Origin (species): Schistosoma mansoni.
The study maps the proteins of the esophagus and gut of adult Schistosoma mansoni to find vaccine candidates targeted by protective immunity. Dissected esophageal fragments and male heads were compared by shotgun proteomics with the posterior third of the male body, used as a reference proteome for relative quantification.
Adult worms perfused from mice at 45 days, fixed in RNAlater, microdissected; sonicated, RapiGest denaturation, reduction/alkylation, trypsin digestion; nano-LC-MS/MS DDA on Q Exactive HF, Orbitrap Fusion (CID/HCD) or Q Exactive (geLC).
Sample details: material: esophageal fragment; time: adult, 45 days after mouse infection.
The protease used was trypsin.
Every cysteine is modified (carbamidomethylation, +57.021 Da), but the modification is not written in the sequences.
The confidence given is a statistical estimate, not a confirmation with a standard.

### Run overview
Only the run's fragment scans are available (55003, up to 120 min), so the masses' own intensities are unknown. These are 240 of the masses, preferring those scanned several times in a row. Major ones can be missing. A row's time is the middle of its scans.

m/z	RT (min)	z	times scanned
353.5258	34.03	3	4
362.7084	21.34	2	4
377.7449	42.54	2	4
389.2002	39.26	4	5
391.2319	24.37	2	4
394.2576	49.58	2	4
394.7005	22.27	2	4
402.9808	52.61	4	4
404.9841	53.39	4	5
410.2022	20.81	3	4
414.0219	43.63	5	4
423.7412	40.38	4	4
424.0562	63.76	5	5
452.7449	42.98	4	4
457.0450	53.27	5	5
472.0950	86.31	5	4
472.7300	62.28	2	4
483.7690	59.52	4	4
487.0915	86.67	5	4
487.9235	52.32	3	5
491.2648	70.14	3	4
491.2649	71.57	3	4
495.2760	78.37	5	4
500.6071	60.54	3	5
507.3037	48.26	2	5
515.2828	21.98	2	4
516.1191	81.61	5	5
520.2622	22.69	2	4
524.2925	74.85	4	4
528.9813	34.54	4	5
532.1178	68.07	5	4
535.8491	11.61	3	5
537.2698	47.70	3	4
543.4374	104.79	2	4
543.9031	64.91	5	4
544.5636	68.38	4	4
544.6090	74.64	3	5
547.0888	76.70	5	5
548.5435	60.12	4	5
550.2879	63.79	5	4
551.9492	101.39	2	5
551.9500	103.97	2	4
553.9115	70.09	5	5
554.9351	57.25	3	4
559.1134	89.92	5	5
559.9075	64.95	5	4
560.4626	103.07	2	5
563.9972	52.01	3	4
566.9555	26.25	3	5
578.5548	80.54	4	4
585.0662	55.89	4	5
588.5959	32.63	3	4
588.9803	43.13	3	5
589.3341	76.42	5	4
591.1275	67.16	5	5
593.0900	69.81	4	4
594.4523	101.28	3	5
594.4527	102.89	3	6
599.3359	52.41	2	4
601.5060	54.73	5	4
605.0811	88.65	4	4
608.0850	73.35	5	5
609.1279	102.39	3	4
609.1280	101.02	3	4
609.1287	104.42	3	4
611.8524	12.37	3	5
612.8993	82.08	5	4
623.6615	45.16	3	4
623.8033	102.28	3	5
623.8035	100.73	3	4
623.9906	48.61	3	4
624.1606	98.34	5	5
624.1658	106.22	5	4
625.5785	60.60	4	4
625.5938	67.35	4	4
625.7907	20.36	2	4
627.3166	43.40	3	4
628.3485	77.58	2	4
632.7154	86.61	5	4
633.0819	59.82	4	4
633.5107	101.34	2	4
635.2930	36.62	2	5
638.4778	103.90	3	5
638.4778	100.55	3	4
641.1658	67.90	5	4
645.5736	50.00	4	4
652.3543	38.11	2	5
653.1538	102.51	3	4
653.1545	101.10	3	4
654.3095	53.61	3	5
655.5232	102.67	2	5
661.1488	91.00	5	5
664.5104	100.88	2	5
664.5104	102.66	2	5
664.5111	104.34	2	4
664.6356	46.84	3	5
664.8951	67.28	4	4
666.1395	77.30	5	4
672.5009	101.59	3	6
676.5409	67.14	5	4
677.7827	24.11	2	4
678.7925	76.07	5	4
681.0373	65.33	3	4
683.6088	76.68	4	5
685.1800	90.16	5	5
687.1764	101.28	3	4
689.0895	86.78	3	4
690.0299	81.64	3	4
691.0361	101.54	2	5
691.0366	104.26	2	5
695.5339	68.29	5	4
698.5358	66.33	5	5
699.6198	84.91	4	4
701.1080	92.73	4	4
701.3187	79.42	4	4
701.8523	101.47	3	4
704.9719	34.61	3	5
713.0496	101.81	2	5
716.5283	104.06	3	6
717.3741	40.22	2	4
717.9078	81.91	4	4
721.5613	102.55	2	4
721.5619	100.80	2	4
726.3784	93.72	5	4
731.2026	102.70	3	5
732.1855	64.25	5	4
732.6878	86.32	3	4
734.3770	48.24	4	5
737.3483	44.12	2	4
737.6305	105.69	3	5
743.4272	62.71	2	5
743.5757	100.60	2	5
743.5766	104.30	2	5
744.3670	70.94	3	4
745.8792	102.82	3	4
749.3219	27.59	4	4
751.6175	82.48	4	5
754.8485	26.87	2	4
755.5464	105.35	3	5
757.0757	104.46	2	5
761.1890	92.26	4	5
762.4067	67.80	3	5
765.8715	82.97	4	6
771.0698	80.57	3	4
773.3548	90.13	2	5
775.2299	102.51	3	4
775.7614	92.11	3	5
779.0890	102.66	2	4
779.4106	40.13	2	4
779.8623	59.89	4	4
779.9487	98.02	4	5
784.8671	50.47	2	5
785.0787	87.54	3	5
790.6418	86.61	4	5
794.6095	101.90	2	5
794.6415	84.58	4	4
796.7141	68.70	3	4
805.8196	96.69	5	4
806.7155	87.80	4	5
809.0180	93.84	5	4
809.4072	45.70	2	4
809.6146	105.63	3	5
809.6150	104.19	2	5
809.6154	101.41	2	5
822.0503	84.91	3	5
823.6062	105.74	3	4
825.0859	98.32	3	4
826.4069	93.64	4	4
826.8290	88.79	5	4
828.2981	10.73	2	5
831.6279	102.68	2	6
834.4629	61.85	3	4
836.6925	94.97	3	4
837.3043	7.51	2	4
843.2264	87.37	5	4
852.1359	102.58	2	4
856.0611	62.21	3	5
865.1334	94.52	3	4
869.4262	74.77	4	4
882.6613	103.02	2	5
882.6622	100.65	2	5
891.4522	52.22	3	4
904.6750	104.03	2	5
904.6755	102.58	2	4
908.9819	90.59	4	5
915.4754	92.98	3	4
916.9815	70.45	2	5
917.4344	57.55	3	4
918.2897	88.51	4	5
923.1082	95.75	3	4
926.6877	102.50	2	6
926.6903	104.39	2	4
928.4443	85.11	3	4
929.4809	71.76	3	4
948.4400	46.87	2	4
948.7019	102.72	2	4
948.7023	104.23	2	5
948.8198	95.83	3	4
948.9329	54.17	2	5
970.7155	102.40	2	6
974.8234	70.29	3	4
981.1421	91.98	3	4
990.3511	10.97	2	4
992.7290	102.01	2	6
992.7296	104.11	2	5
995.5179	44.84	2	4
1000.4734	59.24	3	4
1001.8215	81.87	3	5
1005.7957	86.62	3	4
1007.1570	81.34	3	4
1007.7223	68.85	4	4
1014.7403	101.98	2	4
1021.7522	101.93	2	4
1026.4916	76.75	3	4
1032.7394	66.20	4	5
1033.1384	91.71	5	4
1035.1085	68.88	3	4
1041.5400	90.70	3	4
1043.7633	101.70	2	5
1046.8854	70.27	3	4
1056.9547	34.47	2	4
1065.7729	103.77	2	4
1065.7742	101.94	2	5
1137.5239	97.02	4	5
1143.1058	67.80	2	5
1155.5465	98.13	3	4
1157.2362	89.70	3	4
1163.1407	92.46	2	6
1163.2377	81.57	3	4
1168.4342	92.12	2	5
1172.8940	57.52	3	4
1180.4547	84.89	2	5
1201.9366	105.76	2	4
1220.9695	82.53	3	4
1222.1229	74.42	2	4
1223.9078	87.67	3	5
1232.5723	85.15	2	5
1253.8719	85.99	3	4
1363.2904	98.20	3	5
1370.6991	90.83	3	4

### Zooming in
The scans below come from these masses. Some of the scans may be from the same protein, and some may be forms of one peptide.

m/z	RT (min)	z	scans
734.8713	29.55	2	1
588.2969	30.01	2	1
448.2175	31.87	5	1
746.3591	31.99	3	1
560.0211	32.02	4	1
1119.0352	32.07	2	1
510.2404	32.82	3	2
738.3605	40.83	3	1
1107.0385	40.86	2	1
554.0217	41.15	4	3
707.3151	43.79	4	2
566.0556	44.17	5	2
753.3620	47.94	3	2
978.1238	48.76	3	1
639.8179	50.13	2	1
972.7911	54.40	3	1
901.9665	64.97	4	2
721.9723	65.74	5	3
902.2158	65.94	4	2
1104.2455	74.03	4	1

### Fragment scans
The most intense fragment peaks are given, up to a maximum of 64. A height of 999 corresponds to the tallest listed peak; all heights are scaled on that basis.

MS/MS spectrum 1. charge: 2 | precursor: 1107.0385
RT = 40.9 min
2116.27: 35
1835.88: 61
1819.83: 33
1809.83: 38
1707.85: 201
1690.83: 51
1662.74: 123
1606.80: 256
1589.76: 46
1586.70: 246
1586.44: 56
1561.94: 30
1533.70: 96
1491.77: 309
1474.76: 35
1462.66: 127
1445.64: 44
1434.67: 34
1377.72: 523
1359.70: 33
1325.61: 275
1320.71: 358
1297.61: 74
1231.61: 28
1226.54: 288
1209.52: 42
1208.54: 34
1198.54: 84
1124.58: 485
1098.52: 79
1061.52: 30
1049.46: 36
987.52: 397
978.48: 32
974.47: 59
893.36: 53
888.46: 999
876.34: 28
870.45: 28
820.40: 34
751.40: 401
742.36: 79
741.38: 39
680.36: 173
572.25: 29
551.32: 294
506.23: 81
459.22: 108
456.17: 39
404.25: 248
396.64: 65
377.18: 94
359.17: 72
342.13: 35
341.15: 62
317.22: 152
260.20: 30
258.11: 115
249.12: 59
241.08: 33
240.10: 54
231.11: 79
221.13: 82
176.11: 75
Candidates:
1. FTQETDNGPVHVHAEFSGLK: 0.99
Interpreted peaks:
221.13  a2+
231.11  b2-H2O+
240.10  internal QE-H2O
249.12  b2+
258.11  internal QE
260.20  y2+
317.22  y3+
359.17  b3-H2O+
377.18  b3+
404.25  y4+
506.23  b4+
551.32  y5+
680.36  y6+
751.40  y7+
870.45  y8-H2O+
876.34  b8-NH3+
888.46  y8+
893.36  b8+
974.47  y18-NH3++
987.52  y9+
1098.52  prec-NH3++
1124.58  y10+
1198.54  a11+
1208.54  b11-H2O+
1209.52  b11-NH3+
1226.54  b11+
1320.71  y12+
1325.61  b12+
1359.70  y13-H2O+
1377.72  y13+
1434.67  a13+
1445.64  b13-NH3+
1462.66  b13+
1491.77  y14+
1533.70  b14+
1589.76  y15-NH3+
1606.80  y15+
1662.74  b15+
1690.83  y16-NH3+
1707.85  y16+
1809.83  b16+

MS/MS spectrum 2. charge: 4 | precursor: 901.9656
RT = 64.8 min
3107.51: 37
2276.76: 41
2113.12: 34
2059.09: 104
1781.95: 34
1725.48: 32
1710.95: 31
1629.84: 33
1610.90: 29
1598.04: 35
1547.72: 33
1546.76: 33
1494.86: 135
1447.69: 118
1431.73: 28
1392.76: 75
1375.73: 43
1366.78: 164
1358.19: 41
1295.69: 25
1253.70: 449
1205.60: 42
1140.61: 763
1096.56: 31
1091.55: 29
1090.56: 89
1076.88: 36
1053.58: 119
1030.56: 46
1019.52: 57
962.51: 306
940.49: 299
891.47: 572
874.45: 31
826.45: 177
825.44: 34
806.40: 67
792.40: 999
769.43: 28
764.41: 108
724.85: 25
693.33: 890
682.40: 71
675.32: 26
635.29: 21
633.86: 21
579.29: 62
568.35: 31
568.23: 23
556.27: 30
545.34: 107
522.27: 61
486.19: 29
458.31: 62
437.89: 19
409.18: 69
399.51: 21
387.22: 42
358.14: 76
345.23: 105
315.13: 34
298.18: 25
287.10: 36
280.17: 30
Candidates:
1. HVGDLGNVVAGADGNAVYNATDKLISLNGSHSIIGR: 0.99
Interpreted peaks:
287.10  internal DGN
315.13  internal AGAD
345.23  y3+
358.14  internal ADGN
409.18  b4+
458.31  y4+
522.27  b5+
545.34  y5+
579.29  b6+
675.32  b7-H2O+
682.40  y6+
693.33  b7+
764.41  a8+
769.43  y7+
792.40  b8+
826.45  y8+
874.45  b9-NH3+
891.47  b9+
940.49  y9+
962.51  b10+
1019.52  b11+
1053.58  y10+
1090.56  b12+
1140.61  y11+
1205.60  b13+
1253.70  y12+
1366.78  y13+
1447.69  b16+
1494.86  y14+
1546.76  b17+
1710.95  y16+
2059.09  y19+

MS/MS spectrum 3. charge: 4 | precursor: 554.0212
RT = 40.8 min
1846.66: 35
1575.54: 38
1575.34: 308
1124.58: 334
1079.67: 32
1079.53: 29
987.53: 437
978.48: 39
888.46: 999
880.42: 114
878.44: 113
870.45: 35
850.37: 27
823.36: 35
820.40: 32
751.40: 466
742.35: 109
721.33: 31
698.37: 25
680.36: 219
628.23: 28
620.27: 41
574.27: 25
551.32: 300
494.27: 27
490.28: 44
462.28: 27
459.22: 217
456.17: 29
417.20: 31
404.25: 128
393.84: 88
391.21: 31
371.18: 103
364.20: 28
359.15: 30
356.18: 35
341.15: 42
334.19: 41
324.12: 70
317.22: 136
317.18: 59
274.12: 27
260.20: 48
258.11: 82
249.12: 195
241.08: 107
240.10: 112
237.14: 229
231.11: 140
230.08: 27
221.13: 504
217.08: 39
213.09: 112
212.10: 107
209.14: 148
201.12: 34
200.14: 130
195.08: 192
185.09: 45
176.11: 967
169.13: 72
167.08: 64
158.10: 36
Same neutral mass as scan 1, at another charge and at about the same time. Recurring here: that scan's y3+, y4+, y5+, y6+, y7+, y8+, y9+ and y10+.
Candidates:
1. FTQETDNGPVHVHAEFSGLK: 0.99
Interpreted peaks:
209.14  internal VH-CO
217.08  internal TD
221.13  a2+
230.08  internal DN
231.11  b2-H2O+
237.14  internal VH
240.10  internal QE-H2O
249.12  b2+
258.11  internal QE
260.20  y2+
317.22  y3+
334.19  internal PVH
341.15  internal TQE-H2O
359.15  internal TQE
391.21  internal GPVH
404.25  y4+
494.27  y9++
551.32  y5+
680.36  y6+
751.40  y7+
870.45  y8-H2O+
888.46  y8+
987.53  y9+
1124.58  y10+

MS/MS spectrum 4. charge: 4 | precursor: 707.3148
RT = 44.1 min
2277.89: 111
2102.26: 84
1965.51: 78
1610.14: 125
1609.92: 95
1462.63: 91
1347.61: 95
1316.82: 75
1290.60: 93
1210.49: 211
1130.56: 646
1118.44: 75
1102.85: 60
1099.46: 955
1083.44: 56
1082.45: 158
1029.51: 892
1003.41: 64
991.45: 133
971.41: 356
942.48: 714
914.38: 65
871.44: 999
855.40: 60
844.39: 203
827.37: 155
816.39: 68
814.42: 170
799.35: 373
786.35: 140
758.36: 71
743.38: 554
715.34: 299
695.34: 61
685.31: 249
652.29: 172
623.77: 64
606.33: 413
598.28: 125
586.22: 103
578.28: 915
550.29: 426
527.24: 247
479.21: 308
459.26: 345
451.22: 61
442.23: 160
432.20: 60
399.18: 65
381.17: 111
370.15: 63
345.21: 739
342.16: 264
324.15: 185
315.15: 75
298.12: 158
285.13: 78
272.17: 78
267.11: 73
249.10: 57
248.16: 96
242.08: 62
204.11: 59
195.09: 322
Candidates:
1. HGFHVHEFGDTTNGCTSAGAHFNPTK: 0.99
Interpreted peaks:
195.09  b2+
248.16  y2+
249.10  internal HE-H2O
267.11  internal HE
285.13  internal FH
324.15  b3-H2O+
342.16  b3+
345.21  y3+
399.18  internal HFN
442.23  y4-NH3+
451.22  a4+
459.26  y4+
479.21  b4+
550.29  a5+
578.28  b5+
606.33  y5+
623.77  b11-H2O++
715.34  b6+
743.38  y6+
814.42  y7+
816.39  a7+
844.39  b7+
871.44  y8+
942.48  y9+
991.45  b8+
1029.51  y10+
1130.56  y11+
1290.60  y12+
1347.61  y13+

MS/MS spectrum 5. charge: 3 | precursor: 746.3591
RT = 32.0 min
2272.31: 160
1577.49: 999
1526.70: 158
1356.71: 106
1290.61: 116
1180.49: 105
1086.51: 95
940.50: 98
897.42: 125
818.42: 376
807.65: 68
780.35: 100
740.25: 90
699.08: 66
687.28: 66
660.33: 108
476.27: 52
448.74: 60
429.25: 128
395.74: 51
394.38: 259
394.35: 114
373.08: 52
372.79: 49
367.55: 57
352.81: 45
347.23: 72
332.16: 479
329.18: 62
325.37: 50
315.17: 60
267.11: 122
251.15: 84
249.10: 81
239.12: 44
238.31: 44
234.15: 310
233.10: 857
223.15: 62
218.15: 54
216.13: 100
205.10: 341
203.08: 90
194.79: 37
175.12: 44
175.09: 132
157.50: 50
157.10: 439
Candidates:
1. TMVIHENEDDLGRGGHELSK: 0.90
Interpreted peaks:
205.10  a2+
216.13  y2-H2O+
233.10  b2+
234.15  y2+
332.16  b3+
347.23  y3+
476.27  y4+
940.50  y9+

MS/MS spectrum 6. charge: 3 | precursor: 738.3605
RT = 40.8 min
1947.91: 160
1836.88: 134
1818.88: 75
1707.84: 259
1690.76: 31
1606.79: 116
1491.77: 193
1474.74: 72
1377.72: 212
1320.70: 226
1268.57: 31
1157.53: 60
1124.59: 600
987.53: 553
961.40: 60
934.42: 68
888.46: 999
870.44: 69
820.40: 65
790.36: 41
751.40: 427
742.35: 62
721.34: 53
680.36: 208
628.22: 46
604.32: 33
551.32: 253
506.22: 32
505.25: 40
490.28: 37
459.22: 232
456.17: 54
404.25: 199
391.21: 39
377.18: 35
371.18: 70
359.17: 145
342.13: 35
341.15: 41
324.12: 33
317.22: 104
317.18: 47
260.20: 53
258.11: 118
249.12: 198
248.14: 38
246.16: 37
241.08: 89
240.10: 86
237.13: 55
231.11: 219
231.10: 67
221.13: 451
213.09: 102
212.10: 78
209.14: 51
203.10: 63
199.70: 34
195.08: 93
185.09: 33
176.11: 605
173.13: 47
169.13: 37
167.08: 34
Same neutral mass as scan 1, in a different charge state and at about the same time. Shared peaks include that scan's y8+, y9+, y10+, y12+, y13+, y14+, y15+ and y16+.
Candidates:
1. FTQETDNGPVHVHAEFSGLK: 0.99
Interpreted peaks:
203.10  internal ET-CO
209.14  internal VH-CO
213.09  internal ET-H2O
221.13  a2+
231.10  internal ET
231.11  b2-H2O+
237.13  internal VH
240.10  internal QE-H2O
249.12  b2+
258.11  internal QE
260.20  y2+
317.22  y3+
359.17  b3-H2O+
377.18  b3+
391.21  internal GPVH
404.25  y4+
506.22  b4+
551.32  y5+
680.36  y6+
751.40  y7+
870.44  y8-H2O+
888.46  y8+
987.53  y9+
1124.59  y10+
1320.70  y12+
1377.72  y13+
1474.74  y14-NH3+
1491.77  y14+
1606.79  y15+
1707.84  y16+
1818.88  y17-H2O+
1836.88  y17+
1947.91  y18-NH3+

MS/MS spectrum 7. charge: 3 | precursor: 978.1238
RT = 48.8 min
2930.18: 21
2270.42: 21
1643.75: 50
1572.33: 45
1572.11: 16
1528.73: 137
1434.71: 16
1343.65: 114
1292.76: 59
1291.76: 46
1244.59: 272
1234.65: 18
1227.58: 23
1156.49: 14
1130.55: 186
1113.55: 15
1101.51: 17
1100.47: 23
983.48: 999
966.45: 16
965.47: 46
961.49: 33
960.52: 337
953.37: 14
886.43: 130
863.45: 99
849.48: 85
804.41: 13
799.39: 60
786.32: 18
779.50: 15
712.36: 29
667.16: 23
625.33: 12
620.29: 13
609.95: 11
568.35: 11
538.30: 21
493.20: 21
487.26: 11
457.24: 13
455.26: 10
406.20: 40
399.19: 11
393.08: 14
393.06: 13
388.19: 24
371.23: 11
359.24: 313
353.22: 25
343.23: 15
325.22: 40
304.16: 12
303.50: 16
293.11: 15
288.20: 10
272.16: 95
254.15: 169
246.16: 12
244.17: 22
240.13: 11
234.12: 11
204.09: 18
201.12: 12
Candidates:
1. LASVGQM(ox)TSFNHDGQVNFPSSSSSYIR: 0.99
Interpreted peaks:
244.17  a3+
254.15  b3-H2O+
272.16  b3+
288.20  y2+
304.16  y5-H2O++
343.23  a4+
353.22  b4-H2O+
371.23  b4+
538.30  y4+
625.33  y5+
712.36  y6+
799.39  y7+
886.43  y8+
965.47  y9-H2O+
966.45  y9-NH3+
983.48  y9+
1130.55  y10+
1227.58  y11-NH3+
1244.59  y11+
1343.65  y12+
1528.73  y14+
1643.75  y15+

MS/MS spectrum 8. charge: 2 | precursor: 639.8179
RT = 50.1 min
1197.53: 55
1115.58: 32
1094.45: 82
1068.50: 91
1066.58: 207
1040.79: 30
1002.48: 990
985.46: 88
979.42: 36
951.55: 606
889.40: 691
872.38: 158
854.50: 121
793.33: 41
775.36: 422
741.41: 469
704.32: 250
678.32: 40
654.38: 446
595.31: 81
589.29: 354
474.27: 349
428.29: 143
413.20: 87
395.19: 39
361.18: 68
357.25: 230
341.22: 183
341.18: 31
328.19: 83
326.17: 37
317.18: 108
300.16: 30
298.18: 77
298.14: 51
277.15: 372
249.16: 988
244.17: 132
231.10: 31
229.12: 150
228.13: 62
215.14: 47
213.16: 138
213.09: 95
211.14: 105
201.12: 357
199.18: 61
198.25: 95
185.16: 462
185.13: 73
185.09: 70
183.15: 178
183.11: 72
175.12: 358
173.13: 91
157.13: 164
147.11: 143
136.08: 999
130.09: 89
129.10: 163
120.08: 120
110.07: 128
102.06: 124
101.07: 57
Candidates:
1. YLLNADDLADR: 0.99
Interpreted peaks:
136.08  immonium Y
157.13  internal LA-CO
175.12  y1+
185.13  internal LA
201.12  internal DL-CO
228.13  internal LN
229.12  internal DL
249.16  a2+
277.15  b2+
300.16  internal DLA
341.22  internal LLN
361.18  y3+
474.27  y4+
589.29  y5+
704.32  y6+
775.36  y7+
872.38  y8-NH3+
889.40  y8+
985.46  y9-NH3+
1002.48  y9+
1115.58  y10+
Further peaks fit a co-eluting peptide: IVDPLSPEAPIK, 2+, precursor 639.87. Ions: y1+ 147.11, b2+ 213.16, b3+ 328.19, y3+ 357.25, y4+ 428.29, y6+ 654.38, y7+ 741.41, y8+ 854.50, y9+ 951.55, y10+ 1066.58

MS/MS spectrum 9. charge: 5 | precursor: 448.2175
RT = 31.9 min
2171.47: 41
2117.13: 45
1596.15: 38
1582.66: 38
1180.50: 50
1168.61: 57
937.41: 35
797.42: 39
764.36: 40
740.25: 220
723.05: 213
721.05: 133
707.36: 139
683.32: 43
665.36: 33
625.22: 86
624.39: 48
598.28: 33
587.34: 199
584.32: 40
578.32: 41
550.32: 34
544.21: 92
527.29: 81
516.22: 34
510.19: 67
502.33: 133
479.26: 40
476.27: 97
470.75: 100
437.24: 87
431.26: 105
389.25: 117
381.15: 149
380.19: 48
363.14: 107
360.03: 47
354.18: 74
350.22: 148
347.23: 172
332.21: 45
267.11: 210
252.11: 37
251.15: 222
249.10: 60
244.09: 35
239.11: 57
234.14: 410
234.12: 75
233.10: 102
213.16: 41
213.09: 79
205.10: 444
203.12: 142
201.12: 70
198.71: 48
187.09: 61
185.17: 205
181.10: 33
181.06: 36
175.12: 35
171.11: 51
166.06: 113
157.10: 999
The same neutral mass as scan 5, at another charge and at about the same time. Shared peaks include that scan's b2+, y2+, y3+ and y4+.
Candidates:
1. TMVIHENEDDLGRGGHELSK: 0.90
Interpreted peaks:
205.10  a2+
233.10  b2+
234.14  y2+
252.11  internal GGH
347.23  y3+
350.22  internal VIH
363.14  internal HEN-H2O
380.19  internal IHE
381.15  internal HEN
470.75  y9++
476.27  y4+
479.26  internal VIHE
510.19  internal HENE
527.29  y10++
598.28  y16+++
937.41  b8-NH3+
1168.61  y11+

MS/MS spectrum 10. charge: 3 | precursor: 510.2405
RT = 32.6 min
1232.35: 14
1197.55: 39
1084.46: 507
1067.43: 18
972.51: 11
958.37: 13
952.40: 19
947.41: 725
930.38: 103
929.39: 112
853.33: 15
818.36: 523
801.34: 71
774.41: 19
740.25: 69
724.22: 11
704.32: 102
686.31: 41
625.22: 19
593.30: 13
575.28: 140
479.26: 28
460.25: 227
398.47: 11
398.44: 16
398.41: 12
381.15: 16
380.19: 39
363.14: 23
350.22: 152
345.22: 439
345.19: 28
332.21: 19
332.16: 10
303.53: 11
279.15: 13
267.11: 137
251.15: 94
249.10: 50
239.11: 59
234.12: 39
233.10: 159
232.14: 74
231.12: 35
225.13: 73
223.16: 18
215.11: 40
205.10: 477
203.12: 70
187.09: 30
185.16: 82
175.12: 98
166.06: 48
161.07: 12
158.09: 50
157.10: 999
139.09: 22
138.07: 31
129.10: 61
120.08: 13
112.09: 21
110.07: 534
Against scan 5, the neutral mass is about 708.36 Da lighter. Recurring here: scan 5's b2+ and b3+. Moved by the same mass: scan 5's y9+ to 232.14 (y2+ here).
Candidates:
1. TMVIHENEDDLGR: 0.99
Interpreted peaks:
110.07  immonium H
112.09  immonium R-NH3
158.09  y1-NH3+
175.12  y1+
203.12  internal MV-CO
205.10  a2+
215.11  y2-NH3+
223.16  internal IH-CO
231.12  internal MV
232.14  y2+
233.10  b2+
239.11  internal HE-CO
249.10  internal HE-H2O
251.15  internal IH
267.11  internal HE
332.16  b3+
345.22  y3+
350.22  internal VIH
363.14  internal HEN-H2O
380.19  internal IHE
381.15  internal HEN
460.25  y4+
479.26  internal VIHE
575.28  y5+
686.31  y6-H2O+
704.32  y6+
801.34  y7-NH3+
818.36  y7+
929.39  y8-H2O+
930.38  y8-NH3+
947.41  y8+
1067.43  y9-NH3+
1084.46  y9+
1197.55  y10+

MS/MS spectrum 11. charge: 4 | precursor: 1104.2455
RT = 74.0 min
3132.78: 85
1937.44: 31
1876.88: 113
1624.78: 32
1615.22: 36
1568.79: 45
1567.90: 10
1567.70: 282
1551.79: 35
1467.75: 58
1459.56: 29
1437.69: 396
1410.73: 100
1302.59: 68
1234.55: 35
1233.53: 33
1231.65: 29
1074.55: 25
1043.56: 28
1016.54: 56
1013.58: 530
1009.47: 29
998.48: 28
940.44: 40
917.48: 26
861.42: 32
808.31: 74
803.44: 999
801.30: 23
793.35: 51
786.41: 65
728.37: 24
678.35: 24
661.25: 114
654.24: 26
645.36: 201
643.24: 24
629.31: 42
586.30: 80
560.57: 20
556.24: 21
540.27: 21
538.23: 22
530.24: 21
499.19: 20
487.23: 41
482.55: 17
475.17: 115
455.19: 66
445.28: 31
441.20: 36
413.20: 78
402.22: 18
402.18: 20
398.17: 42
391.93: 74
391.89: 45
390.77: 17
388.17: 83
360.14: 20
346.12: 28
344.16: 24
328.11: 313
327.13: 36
Candidates:
1. DTEEWFPDDPNDFNTVENTVAVPDDIPDNLHTDPSNLSK at M+1: 0.50
Interpreted peaks:
327.13  internal DPN
328.11  b3-H2O+
346.12  b3+
360.14  internal TEE
441.20  internal PDDI
475.17  b4+
643.24  b5-H2O+
645.36  y6+
654.24  internal PDDPND
661.25  b5+
808.31  b6+
861.42  y8+
998.48  y9+
1437.69  y13+
1876.88  y34++

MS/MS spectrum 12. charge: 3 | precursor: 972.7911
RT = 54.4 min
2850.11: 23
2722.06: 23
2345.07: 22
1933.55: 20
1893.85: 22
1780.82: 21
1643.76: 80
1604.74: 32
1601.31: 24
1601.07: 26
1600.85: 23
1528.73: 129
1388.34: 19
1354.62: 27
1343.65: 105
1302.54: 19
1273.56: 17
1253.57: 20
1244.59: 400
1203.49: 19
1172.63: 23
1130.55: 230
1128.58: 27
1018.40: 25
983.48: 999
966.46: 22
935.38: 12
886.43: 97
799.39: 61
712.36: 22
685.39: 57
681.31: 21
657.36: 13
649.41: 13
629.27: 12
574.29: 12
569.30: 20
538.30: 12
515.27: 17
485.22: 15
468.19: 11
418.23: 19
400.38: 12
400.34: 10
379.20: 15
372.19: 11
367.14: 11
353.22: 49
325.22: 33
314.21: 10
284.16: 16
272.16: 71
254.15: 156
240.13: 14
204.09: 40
Compared with scan 7, the neutral mass is about 16.00 Da lighter. Recurring here: that scan's y7+, y8+, y9+, y10+, y11+, y12+, y14+ and y15+.
Candidates:
1. LASVGQMTSFNHDGQVNFPSSSSSYIR: 0.99
Interpreted peaks:
254.15  b3-H2O+
272.16  b3+
353.22  b4-H2O+
367.14  internal NHD
372.19  internal SVGQ
538.30  y4+
712.36  y6+
799.39  y7+
886.43  y8+
983.48  y9+
1130.55  y10+
1244.59  y11+
1343.65  y12+
1528.73  y14+
1643.76  y15+
1780.82  y16+

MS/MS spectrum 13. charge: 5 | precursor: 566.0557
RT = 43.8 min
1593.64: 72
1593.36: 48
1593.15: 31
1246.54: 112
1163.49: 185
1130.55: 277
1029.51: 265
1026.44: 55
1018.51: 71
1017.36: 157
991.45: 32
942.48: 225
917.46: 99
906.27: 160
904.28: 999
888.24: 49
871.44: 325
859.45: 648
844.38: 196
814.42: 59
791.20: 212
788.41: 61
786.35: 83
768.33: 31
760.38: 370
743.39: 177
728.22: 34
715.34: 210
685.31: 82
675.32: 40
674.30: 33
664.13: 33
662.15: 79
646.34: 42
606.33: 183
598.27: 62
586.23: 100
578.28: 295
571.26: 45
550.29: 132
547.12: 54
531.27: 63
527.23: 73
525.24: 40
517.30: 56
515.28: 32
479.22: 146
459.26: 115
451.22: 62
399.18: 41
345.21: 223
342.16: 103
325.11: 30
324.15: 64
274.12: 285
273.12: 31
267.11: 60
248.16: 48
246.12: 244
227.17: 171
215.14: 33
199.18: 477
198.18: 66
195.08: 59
Same neutral mass as scan 4, at another charge and at about the same time. Shared peaks include scan 4's y4+, y5+, y6+, y7+, y8+, y9+, y10+ and y11+.
Candidates:
1. HGFHVHEFGDTTNGCTSAGAHFNPTK: 0.99
Interpreted peaks:
248.16  y2+
273.12  internal TNG
324.15  b3-H2O+
342.16  b3+
345.21  y3+
399.18  internal HFN
451.22  a4+
459.26  y4+
479.22  b4+
527.23  y24^5
550.29  a5+
578.28  b5+
606.33  y5+
674.30  y13++
715.34  b6+
743.39  y6+
814.42  y7+
844.38  b7+
871.44  y8+
942.48  y9+
991.45  b8+
1029.51  y10+
1130.55  y11+
1163.49  b10+
1246.54  b11-H2O+

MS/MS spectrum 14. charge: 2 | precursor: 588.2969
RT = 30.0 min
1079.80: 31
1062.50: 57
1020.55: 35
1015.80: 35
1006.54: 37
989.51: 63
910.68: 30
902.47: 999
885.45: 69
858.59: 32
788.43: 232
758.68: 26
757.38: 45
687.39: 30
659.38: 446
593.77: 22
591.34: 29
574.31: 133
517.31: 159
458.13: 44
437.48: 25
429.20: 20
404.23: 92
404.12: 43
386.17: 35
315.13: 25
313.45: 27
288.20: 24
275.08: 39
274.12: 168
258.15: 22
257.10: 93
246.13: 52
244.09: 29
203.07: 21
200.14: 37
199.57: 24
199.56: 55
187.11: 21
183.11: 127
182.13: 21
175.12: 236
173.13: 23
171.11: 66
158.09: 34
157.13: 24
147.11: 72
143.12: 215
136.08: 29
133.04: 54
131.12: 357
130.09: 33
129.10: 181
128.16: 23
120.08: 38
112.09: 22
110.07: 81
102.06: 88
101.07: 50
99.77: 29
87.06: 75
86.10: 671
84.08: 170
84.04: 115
Candidates:
1. LCNEAALSAAR: 0.99
Interpreted peaks:
84.04  immonium E-H2O
86.10  immonium L/I
87.06  immonium N
102.06  immonium E
112.09  immonium R-NH3
133.04  immonium C(cam)
158.09  y1-NH3+
175.12  y1+
244.09  internal NE
246.13  a2+
274.12  b2+
275.08  internal CN
315.13  internal NEA
386.17  internal NEAA
404.12  internal CNE
404.23  y4+
517.31  y5+
659.38  y7+
788.43  y8+
885.45  y9-NH3+
902.47  y9+
1062.50  y10+

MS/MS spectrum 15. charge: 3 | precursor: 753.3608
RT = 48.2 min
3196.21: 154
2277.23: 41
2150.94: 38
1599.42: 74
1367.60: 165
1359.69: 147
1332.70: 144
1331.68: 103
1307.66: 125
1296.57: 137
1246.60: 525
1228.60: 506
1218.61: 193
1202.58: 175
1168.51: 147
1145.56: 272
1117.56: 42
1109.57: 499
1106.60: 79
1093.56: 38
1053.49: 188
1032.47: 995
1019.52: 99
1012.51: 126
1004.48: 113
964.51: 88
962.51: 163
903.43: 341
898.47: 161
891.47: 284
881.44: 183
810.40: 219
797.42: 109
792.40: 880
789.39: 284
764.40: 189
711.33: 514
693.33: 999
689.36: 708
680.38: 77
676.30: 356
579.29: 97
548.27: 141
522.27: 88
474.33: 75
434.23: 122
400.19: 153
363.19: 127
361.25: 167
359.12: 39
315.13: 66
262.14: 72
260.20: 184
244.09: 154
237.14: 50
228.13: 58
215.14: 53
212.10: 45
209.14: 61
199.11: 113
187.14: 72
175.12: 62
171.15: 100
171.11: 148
Compared with scan 2, the neutral mass is about 1346.77 Da lighter. Shared peaks include that scan's b5+, b6+, b7+, b8+, b9+, b10+ and b11+.
Candidates:
1. HVGDLGNVVAGADGN(deam)AVYNATDK: 0.98
Interpreted peaks:
209.14  a2+
228.13  internal VAG
237.14  b2+
244.09  internal GAD
262.14  y2+
315.13  internal AGAD
359.12  internal ADGN(deam)
363.19  y3+
434.23  y4+
522.27  b5+
548.27  y5+
579.29  b6+
676.30  b7-NH3+
693.33  b7+
711.33  y6+
764.40  a8+
792.40  b8+
810.40  y7+
881.44  y8+
891.47  b9+
962.51  b10+
1019.52  b11+
1053.49  y10+
1168.51  y11+
1296.57  y13+
1367.60  y14+

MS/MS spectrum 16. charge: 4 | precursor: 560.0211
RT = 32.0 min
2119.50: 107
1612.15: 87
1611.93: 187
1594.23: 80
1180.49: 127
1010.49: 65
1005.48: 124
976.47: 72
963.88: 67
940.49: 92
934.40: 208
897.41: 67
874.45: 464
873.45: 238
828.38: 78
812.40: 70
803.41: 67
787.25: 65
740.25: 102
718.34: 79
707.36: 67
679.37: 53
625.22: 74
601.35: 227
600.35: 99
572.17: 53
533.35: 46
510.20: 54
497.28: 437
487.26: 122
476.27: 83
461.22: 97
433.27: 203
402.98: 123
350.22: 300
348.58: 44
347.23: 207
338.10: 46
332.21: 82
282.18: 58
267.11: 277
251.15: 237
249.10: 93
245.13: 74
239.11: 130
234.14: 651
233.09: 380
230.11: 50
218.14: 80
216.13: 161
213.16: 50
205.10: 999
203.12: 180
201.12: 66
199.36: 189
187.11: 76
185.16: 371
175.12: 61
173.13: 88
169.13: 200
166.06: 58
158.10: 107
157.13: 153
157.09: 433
Same neutral mass as scan 5, in a different charge state and at about the same time. Shared peaks include scan 5's b2+, y2+, y3+, y4+ and y9+.
Candidates:
1. TMVIHENEDDLGRGGHELSK: 0.90
Interpreted peaks:
205.10  a2+
216.13  y2-H2O+
233.09  b2+
234.14  y2+
347.23  y3+
350.22  internal VIH
476.27  y4+
828.38  y15++
940.49  y9+

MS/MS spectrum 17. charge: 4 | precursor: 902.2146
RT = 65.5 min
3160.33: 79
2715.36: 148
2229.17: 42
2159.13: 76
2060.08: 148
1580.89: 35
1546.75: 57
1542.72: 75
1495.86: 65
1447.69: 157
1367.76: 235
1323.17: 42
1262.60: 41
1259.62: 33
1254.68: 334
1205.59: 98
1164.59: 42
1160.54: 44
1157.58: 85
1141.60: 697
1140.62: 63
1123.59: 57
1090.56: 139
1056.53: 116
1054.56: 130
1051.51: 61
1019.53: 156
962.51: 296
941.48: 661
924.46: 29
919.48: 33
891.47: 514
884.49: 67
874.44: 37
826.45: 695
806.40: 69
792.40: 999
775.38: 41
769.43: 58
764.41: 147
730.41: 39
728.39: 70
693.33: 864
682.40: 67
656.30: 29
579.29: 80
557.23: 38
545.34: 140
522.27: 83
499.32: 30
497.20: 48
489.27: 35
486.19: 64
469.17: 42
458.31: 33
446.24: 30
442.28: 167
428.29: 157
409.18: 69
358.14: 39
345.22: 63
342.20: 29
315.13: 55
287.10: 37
Against scan 2, this peptide measures about 1.00 Da heavier. Recurring here: that scan's b16+, b17+, y3+, y4+, y5+, y6+, y7+ and y8+. Moved by the same mass: that scan's y9+ to 941.48, y10+ to 1054.56, y11+ to 1141.60, y12+ to 1254.68, y13+ to 1367.76.
Candidates:
1. HVGDLGNVVAGADGNAVYNATDKLISLN(deam)GSHSIIGR: 0.99
Interpreted peaks:
287.10  internal DGN
315.13  internal AGAD
345.22  y3+
358.14  internal ADGN
409.18  b4+
446.24  b9++
458.31  y4+
522.27  b5+
545.34  y5+
579.29  b6+
682.40  y6+
693.33  b7+
764.41  a8+
769.43  y7+
775.38  b8-NH3+
792.40  b8+
826.45  y8+
874.44  b9-NH3+
891.47  b9+
924.46  y9-NH3+
941.48  y9+
962.51  b10+
1019.53  b11+
1054.56  y10+
1090.56  b12+
1123.59  y11-H2O+
1141.60  y11+
1205.59  b13+
1254.68  y12+
1367.76  y13+
1447.69  b16+
1495.86  y14+
1546.75  b17+
2060.08  y19+
2159.13  y20+
2715.36  y27+

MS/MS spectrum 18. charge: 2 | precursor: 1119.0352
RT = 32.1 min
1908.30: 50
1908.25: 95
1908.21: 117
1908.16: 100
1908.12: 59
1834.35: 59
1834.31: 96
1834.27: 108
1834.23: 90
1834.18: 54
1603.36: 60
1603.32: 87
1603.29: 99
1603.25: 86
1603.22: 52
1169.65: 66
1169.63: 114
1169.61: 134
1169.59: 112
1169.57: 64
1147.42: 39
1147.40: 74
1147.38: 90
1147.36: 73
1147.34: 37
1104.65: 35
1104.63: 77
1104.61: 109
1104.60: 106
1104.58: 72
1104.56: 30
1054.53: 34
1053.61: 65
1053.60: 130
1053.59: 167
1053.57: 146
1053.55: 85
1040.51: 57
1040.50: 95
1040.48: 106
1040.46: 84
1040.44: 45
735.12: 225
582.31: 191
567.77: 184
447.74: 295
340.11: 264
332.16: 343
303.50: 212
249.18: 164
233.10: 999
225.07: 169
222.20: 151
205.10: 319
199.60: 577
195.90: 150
Compared with scan 10, the neutral mass is about 708.36 Da heavier. The peaks in common include that scan's b2+ and b3+. Moved by the same mass: that scan's y3+ to 1053.59 (y10+ here).
Candidates:
1. TMVIHENEDDLGRGGHELSK: 0.60
Interpreted peaks:
205.10  a2+
233.10  b2+
332.16  b3+
582.31  b5+
1053.59  y10+

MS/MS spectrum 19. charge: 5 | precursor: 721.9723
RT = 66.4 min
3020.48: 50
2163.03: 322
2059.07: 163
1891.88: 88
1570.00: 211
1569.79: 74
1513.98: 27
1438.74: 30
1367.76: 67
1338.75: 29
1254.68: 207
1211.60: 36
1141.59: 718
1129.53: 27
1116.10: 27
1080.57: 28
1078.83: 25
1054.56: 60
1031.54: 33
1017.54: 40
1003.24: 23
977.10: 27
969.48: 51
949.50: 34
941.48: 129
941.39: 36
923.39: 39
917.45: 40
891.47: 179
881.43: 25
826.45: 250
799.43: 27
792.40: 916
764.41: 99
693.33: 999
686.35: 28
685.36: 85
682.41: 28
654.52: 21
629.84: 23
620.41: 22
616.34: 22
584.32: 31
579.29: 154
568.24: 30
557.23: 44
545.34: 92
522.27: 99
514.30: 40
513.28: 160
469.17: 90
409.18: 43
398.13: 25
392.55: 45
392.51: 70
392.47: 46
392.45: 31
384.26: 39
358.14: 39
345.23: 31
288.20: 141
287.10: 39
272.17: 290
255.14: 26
Same neutral mass as scan 17, in a different charge state. Shared peaks include that scan's y5+, y6+, y8+, y9+, y10+, y11+, y12+ and y13+.
Candidates:
1. HVGDLGNVVAGADGNAVYNATDKLISLN(deam)GSHSIIGR: 0.90
Interpreted peaks:
287.10  internal DGN
345.23  y3+
358.14  internal ADGN
409.18  b4+
522.27  b5+
545.34  y5+
579.29  b6+
682.41  y6+
693.33  b7+
764.41  a8+
792.40  b8+
826.45  y8+
891.47  b9+
941.48  y9+
1054.56  y10+
1141.59  y11+
1254.68  y12+
1367.76  y13+

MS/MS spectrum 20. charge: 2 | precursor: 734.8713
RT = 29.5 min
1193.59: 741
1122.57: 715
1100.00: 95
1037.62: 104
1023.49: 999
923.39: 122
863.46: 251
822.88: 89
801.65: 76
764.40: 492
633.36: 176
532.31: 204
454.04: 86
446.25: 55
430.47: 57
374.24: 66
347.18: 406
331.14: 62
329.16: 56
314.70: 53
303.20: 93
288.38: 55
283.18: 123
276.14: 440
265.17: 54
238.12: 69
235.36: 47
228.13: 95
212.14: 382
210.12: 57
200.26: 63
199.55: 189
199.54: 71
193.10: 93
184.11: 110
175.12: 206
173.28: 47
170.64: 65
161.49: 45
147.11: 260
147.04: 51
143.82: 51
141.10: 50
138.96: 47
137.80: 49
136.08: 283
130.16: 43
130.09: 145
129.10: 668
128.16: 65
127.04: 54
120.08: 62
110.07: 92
Candidates:
1. M(ox)KAVCVMTGTAGVK: 0.99
Interpreted peaks:
129.10  y1-H2O+
130.09  y1-NH3+
147.11  y1+
212.14  b2-CH4SO+
228.13  internal AGV
276.14  b2+
283.18  b3-CH4SO+
303.20  y3+
329.16  b3-H2O+
331.14  internal AVC
347.18  b3+
374.24  y4+
446.25  b4+
532.31  y6+
633.36  y7+
764.40  y8+
863.46  y9+
1023.49  y10+
1122.57  y11+
1193.59  y12+

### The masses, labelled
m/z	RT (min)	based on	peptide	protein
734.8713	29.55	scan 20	M(ox)KAVCVMTGTAGVK	SOD
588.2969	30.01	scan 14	LCNEAALSAAR	Paraplegin (M41 family) (A0A3Q0KCW9)
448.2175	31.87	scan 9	TMVIHENEDDLGRGGHELSK	SOD
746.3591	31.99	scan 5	TMVIHENEDDLGRGGHELSK	SOD
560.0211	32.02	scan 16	TMVIHENEDDLGRGGHELSK	SOD
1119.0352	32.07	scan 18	TMVIHENEDDLGRGGHELSK (uncertain)	SOD, if the peptide is right
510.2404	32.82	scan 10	TMVIHENEDDLGR	SOD
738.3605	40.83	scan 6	FTQETDNGPVHVHAEFSGLK	SOD
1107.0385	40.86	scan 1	FTQETDNGPVHVHAEFSGLK	SOD
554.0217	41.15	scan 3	FTQETDNGPVHVHAEFSGLK	SOD
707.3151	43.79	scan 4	HGFHVHEFGDTTNGCTSAGAHFNPTK	SOD
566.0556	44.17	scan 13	HGFHVHEFGDTTNGCTSAGAHFNPTK	SOD
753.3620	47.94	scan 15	HVGDLGNVVAGADGN(deam)AVYNATDK	SOD
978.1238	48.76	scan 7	LASVGQM(ox)TSFNHDGQVNFPSSSSSYIR	Proteolipid protein (A0A3Q0KHN5)
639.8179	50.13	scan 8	YLLNADDLADR	Paraplegin (M41 family) (A0A3Q0KCW9)
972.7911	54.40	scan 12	LASVGQMTSFNHDGQVNFPSSSSSYIR	Proteolipid protein (A0A3Q0KHN5)
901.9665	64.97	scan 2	HVGDLGNVVAGADGNAVYNATDKLISLNGSHSIIGR	SOD
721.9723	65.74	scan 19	HVGDLGNVVAGADGNAVYNATDKLISLN(deam)GSHSIIGR	SOD
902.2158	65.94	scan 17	HVGDLGNVVAGADGNAVYNATDKLISLN(deam)GSHSIIGR	SOD
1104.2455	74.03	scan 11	DTEEWFPDDPNDFNTVENTVAVPDDIPDNLHTDPSNLSK at M+1 (uncertain)	Proteolipid protein (A0A3Q0KHN5), if the peptide is right

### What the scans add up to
- Scans 1, 2, 3, 4, 5, 6, 9, 10, 13, 15, 16, 17, 19 and 20: 7 peptides of Superoxide dismutase [Cu-Zn] (SOD, Q01137). These scans cover residues 1-14, 19-38, 42-67 and 79-134 of its 153 residues. Scan 18 may belong here too.
- Scans 8 and 14: 2 peptides of Paraplegin (M41 family) (A0A3Q0KCW9). These scans cover residues 501-511 and 601-611 of its 745 residues.